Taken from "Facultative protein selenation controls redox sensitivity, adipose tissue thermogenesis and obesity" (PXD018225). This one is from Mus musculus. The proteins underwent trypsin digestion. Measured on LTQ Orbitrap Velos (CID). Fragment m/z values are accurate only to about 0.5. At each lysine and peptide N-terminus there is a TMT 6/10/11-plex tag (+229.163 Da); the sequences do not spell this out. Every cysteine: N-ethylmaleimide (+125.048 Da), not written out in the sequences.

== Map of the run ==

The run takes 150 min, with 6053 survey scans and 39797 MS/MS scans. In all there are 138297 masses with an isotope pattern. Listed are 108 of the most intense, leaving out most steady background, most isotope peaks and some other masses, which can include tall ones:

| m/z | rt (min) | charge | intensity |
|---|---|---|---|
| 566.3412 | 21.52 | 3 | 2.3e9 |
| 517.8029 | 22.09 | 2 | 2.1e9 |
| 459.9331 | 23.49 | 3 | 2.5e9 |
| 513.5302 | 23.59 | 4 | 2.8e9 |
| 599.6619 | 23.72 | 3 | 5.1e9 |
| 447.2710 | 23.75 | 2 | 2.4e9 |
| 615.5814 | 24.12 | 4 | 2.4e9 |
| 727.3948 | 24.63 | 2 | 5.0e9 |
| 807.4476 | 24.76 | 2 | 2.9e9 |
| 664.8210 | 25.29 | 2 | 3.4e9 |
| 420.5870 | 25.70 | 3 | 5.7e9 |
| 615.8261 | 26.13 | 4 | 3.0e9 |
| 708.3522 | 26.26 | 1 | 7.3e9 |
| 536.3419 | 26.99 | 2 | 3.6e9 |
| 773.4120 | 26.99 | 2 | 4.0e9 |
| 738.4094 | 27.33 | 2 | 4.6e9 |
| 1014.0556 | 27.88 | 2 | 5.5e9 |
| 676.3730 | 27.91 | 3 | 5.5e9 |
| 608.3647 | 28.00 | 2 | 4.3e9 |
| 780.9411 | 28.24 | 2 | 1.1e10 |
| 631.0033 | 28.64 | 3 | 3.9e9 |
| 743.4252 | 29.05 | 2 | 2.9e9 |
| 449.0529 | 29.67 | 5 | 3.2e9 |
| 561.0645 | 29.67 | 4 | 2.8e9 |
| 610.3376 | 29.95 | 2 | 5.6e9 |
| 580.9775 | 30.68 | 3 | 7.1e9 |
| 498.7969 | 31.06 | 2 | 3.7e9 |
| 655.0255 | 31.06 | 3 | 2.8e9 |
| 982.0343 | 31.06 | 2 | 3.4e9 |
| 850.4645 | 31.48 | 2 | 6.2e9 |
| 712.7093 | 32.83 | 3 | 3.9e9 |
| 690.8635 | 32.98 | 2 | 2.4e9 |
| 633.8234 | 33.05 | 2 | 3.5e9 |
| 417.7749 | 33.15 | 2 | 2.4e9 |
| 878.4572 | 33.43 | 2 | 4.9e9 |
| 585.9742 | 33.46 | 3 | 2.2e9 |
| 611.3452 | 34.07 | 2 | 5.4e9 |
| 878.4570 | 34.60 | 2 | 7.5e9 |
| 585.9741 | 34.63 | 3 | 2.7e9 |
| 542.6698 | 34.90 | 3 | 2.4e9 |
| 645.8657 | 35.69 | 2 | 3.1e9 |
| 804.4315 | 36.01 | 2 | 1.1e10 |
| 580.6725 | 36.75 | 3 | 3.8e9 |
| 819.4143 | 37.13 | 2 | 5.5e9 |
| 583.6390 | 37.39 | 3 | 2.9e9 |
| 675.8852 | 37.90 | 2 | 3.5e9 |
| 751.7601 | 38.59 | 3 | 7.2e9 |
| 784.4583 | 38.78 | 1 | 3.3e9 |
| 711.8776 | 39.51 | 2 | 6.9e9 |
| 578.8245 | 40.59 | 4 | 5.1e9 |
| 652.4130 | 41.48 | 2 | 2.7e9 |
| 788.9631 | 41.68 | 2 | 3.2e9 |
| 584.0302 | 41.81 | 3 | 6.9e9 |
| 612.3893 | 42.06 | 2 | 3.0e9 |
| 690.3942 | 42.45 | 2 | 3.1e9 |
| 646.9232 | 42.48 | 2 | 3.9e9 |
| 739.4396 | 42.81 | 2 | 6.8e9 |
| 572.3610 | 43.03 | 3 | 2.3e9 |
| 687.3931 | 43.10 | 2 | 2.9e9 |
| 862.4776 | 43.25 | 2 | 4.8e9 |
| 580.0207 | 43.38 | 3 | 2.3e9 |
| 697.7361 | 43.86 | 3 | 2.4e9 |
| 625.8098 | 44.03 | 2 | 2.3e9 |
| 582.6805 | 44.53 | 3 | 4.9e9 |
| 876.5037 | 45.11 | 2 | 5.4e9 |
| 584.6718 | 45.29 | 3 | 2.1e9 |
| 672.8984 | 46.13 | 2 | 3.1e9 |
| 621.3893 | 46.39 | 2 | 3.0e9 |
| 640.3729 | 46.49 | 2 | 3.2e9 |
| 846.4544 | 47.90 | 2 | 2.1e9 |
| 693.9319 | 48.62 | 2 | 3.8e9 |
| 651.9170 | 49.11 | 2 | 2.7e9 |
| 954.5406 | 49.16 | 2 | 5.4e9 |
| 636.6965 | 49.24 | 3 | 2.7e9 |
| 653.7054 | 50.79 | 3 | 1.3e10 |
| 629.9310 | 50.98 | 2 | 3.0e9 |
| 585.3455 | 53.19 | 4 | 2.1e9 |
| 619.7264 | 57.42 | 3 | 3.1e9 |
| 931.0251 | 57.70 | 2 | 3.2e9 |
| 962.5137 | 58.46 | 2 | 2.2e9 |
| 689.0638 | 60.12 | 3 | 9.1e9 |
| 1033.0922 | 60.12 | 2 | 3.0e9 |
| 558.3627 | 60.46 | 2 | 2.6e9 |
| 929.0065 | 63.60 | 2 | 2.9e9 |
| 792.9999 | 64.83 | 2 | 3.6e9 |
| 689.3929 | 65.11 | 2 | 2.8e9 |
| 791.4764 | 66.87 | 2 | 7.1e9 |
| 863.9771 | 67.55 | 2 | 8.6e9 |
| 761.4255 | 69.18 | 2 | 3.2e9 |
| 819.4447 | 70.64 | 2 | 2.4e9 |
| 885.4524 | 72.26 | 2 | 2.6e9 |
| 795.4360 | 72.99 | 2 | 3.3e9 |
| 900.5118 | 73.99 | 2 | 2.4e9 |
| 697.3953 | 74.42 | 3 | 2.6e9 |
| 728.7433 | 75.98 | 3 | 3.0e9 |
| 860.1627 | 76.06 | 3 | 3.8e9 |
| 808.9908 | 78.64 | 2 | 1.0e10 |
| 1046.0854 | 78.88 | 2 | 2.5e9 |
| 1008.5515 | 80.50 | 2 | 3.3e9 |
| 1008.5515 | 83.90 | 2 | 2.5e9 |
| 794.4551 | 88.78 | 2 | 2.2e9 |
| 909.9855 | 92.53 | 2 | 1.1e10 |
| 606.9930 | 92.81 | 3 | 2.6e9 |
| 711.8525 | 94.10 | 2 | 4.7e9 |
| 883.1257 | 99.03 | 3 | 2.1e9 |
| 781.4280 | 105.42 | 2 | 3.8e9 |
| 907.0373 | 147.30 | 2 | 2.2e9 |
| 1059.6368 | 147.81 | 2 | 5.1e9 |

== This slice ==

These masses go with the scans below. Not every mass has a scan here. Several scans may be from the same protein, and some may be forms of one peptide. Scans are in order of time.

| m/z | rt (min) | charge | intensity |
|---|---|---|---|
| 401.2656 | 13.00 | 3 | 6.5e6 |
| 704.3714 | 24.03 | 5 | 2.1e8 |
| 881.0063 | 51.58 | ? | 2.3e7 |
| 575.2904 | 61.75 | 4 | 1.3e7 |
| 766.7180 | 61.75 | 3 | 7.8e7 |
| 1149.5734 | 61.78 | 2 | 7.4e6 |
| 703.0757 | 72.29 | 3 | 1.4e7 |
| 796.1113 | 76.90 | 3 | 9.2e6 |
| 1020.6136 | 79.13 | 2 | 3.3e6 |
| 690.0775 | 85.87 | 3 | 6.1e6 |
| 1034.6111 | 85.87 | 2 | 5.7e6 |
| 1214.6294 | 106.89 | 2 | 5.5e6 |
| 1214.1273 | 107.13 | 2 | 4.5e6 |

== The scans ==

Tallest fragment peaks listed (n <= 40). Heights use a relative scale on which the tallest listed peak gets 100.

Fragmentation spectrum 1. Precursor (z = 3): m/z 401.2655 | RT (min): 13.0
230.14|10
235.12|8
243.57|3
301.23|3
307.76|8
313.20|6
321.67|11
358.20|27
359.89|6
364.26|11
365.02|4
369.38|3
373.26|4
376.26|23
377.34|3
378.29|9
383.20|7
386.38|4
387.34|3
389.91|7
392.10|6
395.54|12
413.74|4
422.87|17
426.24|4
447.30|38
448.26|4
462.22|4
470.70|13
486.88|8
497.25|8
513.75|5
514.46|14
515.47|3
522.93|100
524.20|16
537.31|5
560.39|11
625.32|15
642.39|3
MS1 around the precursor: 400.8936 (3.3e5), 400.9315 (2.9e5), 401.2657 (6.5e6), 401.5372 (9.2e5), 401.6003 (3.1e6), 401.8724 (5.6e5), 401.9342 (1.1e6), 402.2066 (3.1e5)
Labelled peaks:
321.67 b4^2
358.20 a1 or y1-H2O
376.26 y1
377.34 y1 13C
378.29 b5^2
386.38 b1
395.54 precursor-H2O^3
413.74 b6^2
426.24 b2-NH3
447.30 y2
448.26 y2 13C
497.25 b3-NH3
514.46 b3
515.47 b3 13C
560.39 y3
642.39 b4
Best match: RGAQLAK
Certainty: 0.99
Source protein: U2 small nuclear ribonucleoprotein A' (Snrpa1, P57784)

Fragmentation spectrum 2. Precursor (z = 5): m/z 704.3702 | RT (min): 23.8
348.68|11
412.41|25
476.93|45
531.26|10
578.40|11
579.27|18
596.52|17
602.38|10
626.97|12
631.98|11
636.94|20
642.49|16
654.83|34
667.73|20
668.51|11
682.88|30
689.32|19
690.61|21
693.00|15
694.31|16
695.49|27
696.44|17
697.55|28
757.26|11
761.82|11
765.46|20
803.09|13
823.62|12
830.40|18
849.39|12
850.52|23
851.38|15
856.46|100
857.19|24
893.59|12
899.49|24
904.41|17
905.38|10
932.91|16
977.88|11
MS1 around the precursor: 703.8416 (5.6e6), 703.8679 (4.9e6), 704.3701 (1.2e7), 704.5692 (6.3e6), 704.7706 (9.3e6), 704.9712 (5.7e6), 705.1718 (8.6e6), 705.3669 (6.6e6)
Labelled peaks:
476.93 b6^2
602.38 y6
689.32 y7
695.49 b4 or b11-H2O^2
757.26 y21^3
856.46 y24^3
904.41 y9
905.38 y9 13C
Best match: AQEHQEPAESALKGETGALHANTSGSPSVR
Certainty: 0.90
Source protein: Ubiquinone biosynthesis O-methyltransferase, mitochondrial (Coq3, Q8BMS4)

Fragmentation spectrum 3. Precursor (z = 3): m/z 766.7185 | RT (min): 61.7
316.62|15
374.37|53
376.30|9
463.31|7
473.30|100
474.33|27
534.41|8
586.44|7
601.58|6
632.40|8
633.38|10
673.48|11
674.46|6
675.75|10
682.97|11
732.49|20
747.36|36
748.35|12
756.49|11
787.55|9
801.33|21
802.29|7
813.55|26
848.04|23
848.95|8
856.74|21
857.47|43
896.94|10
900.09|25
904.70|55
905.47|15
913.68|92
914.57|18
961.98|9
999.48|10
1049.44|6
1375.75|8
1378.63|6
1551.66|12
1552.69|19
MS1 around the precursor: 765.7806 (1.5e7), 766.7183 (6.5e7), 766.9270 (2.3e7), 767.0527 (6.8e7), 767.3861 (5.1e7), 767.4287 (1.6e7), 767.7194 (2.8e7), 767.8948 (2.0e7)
Labelled peaks:
316.62 b3^2
374.37 b4^2
376.30 y1
473.30 y2
474.33 y2 13C
586.44 y3
601.58 b7^2
632.40 b3
673.48 y4
674.46 y4 13C
682.97 b8^2
747.36 b4
748.35 b4 13C
756.49 b9^2
787.55 y5
813.55 b10^2
848.04 b11-H2O^2
856.74 b11^2
904.70 b12-H2O^2
913.68 b12^2
961.98 b13^2
1551.66 y10
Best match: RMDDPECYFNSLPK
Certainty: 0.99
Source protein: Kynurenine--oxoglutarate transaminase 3 (Kyat3, Q71RI9)

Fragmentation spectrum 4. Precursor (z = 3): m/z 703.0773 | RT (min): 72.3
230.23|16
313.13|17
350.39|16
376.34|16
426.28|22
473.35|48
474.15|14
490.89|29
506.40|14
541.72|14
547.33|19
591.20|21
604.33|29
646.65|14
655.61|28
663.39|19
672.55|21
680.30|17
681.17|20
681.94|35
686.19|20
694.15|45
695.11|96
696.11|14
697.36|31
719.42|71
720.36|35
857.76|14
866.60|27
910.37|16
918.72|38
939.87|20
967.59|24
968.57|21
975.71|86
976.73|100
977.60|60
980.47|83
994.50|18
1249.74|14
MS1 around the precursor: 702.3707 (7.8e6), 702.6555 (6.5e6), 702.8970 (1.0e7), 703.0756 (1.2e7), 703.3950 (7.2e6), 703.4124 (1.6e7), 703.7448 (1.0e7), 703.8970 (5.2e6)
Labelled peaks:
604.33 b3
695.11 y10^2
697.36 precursor-H2O^3
719.42 b4
720.36 b4 13C
918.72 b12^2
994.50 b6
Best match: FQVDFQLGNSLKPR
Certainty: 0.90
Source protein: Galectin-8 (Lgals8, Q9JL15)

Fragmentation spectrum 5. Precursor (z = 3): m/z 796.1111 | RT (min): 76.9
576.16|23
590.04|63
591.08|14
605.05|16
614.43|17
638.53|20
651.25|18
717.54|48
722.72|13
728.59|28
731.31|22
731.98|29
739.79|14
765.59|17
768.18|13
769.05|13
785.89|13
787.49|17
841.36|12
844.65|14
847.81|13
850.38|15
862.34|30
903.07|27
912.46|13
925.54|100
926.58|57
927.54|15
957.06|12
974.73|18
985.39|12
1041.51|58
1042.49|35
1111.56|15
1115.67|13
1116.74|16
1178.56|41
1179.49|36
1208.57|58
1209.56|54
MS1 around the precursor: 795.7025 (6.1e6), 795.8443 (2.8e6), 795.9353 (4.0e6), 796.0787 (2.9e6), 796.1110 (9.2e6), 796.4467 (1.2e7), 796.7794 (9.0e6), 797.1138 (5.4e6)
Labelled peaks:
590.04 b8^2
605.05 y11^2
614.43 y6
638.53 b9^2
731.31 b10^2
841.36 b5
912.46 b6
925.54 y9
926.58 y9 13C
985.39 b15^2
1041.51 b7
1042.49 b7 13C
1111.56 y10
1178.56 b8
1179.49 b8 13C
1208.57 y11
1209.56 y11 13C
Best match: LQQELAEHPWPTLPVGSVR
Certainty: 0.99
Source protein: Polyamine-transporting ATPase 13A2 (Atp13a2, Q9CTG6)

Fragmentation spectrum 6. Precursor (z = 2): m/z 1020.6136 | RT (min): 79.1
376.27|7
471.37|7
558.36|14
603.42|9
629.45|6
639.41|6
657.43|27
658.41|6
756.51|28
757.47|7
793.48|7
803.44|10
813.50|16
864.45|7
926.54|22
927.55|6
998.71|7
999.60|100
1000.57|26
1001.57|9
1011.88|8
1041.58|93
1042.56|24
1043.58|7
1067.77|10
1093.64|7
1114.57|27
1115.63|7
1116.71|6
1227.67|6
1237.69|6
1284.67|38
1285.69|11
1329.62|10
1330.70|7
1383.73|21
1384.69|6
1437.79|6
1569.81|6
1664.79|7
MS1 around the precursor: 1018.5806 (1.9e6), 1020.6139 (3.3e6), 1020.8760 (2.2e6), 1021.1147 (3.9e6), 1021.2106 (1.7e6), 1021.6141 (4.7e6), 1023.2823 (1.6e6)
Labelled peaks:
376.27 y1
558.36 b4
603.42 y3
629.45 a5
639.41 b5-H2O
657.43 b5
658.41 b5 13C
756.51 b6
757.47 b6 13C
803.44 y5
813.50 b7
926.54 b8
927.55 b8 13C
999.60 y7
1000.57 y7 13C
1011.88 precursor-H2O^2
1041.58 b9
1042.56 b9 13C
1114.57 y8
1115.63 y8 13C
1227.67 y9
1237.69 b11
1284.67 y10
1285.69 y10 13C
1383.73 y11
1384.69 y11 13C
1437.79 b13
1569.81 y13
1664.79 b15
Best match: LGASVVGIDPVAENIK
Certainty: 0.99
Source protein: Ubiquinone biosynthesis O-methyltransferase, mitochondrial (Coq3, Q8BMS4)

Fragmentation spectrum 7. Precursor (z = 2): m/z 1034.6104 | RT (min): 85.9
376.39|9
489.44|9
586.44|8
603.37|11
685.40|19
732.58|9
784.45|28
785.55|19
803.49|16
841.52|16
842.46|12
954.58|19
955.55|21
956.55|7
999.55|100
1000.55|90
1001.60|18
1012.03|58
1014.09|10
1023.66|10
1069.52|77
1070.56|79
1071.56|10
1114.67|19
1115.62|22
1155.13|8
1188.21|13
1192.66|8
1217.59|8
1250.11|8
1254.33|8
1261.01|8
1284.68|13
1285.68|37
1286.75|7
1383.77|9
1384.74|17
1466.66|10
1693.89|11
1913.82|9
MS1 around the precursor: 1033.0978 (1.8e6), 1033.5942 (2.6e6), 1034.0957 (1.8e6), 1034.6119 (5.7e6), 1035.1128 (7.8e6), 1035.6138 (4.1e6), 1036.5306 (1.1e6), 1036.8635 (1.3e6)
Relative to scan 6, the neutral mass is about 27.99 Da heavier. The peaks in common include that scan's y1, y3, y5, y7, y8, y10 and y11. Moved by the same mass: scan 6's b5 to 685.40, b6 to 784.45, b7 to 841.52, b8 to 954.58, b9 to 1069.52.
Labelled peaks:
376.39 y1
489.44 y2
586.44 b4 or y3-NH3
603.37 y3
685.40 b5
732.58 y4
784.45 b6
803.49 y5
841.52 b7
954.58 b8
999.55 y7
1069.52 b9
1114.67 y8
1284.68 y10
1383.77 y11
Best match: LGAS[+27.9949]VVGIDPVAENIK
Certainty: 0.85
Source protein: Ubiquinone biosynthesis O-methyltransferase, mitochondrial (Coq3, Q8BMS4)

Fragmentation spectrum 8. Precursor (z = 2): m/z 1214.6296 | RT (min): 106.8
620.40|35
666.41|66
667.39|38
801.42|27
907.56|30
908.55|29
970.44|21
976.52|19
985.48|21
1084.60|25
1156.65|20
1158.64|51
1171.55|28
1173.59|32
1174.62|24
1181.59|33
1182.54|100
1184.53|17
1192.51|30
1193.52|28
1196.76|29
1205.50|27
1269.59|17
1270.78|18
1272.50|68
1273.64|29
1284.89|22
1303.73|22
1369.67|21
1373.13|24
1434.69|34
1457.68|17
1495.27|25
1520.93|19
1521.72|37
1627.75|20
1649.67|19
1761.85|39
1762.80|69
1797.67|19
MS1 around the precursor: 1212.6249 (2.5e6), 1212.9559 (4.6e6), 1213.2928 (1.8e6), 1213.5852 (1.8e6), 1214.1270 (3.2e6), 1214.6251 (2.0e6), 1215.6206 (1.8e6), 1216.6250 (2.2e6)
Labelled peaks:
666.41 b4
667.39 b4 13C
801.42 y7
907.56 b6
976.52 b7-H2O
985.48 y9
1156.65 y11-NH3
1173.59 y11
1174.62 y11 13C
1520.93 y14
1761.85 y16
Best match: FSSDLQSMETSALGLTQINR with an M+1 precursor
Certainty: 0.85
Source protein: Galectin-8 (Lgals8, Q9JL15)

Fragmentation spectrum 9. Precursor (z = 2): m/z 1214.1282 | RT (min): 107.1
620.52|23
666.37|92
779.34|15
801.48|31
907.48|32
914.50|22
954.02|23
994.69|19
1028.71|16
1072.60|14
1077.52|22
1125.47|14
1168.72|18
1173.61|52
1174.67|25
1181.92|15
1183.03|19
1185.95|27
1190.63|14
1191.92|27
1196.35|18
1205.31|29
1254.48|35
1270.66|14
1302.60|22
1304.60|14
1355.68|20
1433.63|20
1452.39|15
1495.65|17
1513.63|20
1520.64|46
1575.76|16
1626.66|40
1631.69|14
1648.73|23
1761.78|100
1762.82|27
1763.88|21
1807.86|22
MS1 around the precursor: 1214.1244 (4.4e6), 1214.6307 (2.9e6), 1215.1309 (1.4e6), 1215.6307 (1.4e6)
Labelled peaks:
666.37 b4
779.34 b5
801.48 y7
907.48 b6
914.50 y8
1072.60 y10
1125.47 b8
1173.61 y11
1174.67 y11 13C
1205.31 precursor-H2O^2
1254.48 b9
1302.60 y12
1355.68 b10
1433.63 y13
1495.65 b12-H2O
1513.63 b12
1520.64 y14
1626.66 b13
1631.69 y15-NH3
1648.73 y15
1761.78 y16
1762.82 y16 13C
Best match: FSSDLQSMETSALGLTQINR
Certainty: 0.90
Source protein: Galectin-8 (Lgals8, Q9JL15)

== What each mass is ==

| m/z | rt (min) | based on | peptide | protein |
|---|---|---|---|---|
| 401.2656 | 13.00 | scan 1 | RGAQLAK | Snrpa1 |
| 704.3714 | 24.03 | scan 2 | AQEHQEPAESALKGETGALHANTSGSPSVR | Coq3 |
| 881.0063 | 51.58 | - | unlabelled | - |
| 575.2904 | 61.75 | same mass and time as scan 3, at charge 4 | RMDDPECYFNSLPK | Kyat3 |
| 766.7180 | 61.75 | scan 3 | RMDDPECYFNSLPK | Kyat3 |
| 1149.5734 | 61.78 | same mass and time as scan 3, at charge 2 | RMDDPECYFNSLPK | Kyat3 |
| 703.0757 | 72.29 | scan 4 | FQVDFQLGNSLKPR | Lgals8 |
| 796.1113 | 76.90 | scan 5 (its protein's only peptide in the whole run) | LQQELAEHPWPTLPVGSVR | Atp13a2 (rests on one peptide) |
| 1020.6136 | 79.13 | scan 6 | LGASVVGIDPVAENIK | Coq3 |
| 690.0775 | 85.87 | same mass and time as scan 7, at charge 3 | LGAS[+27.9949]VVGIDPVAENIK | Coq3 |
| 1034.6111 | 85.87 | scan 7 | LGAS[+27.9949]VVGIDPVAENIK | Coq3 |
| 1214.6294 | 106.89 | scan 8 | FSSDLQSMETSALGLTQINR with an M+1 precursor | Lgals8 |
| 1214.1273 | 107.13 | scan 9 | FSSDLQSMETSALGLTQINR | Lgals8 |

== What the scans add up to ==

- Scans 2, 6 and 7: 2 peptides of Ubiquinone biosynthesis O-methyltransferase, mitochondrial (Coq3, Q8BMS4). These scans cover residues 168-183 and 336-365 of its 370 residues.
- Scans 4, 8 and 9: 2 peptides of Galectin-8 (Lgals8, Q9JL15). These scans cover residues 45-58 and 152-171 of its 316 residues.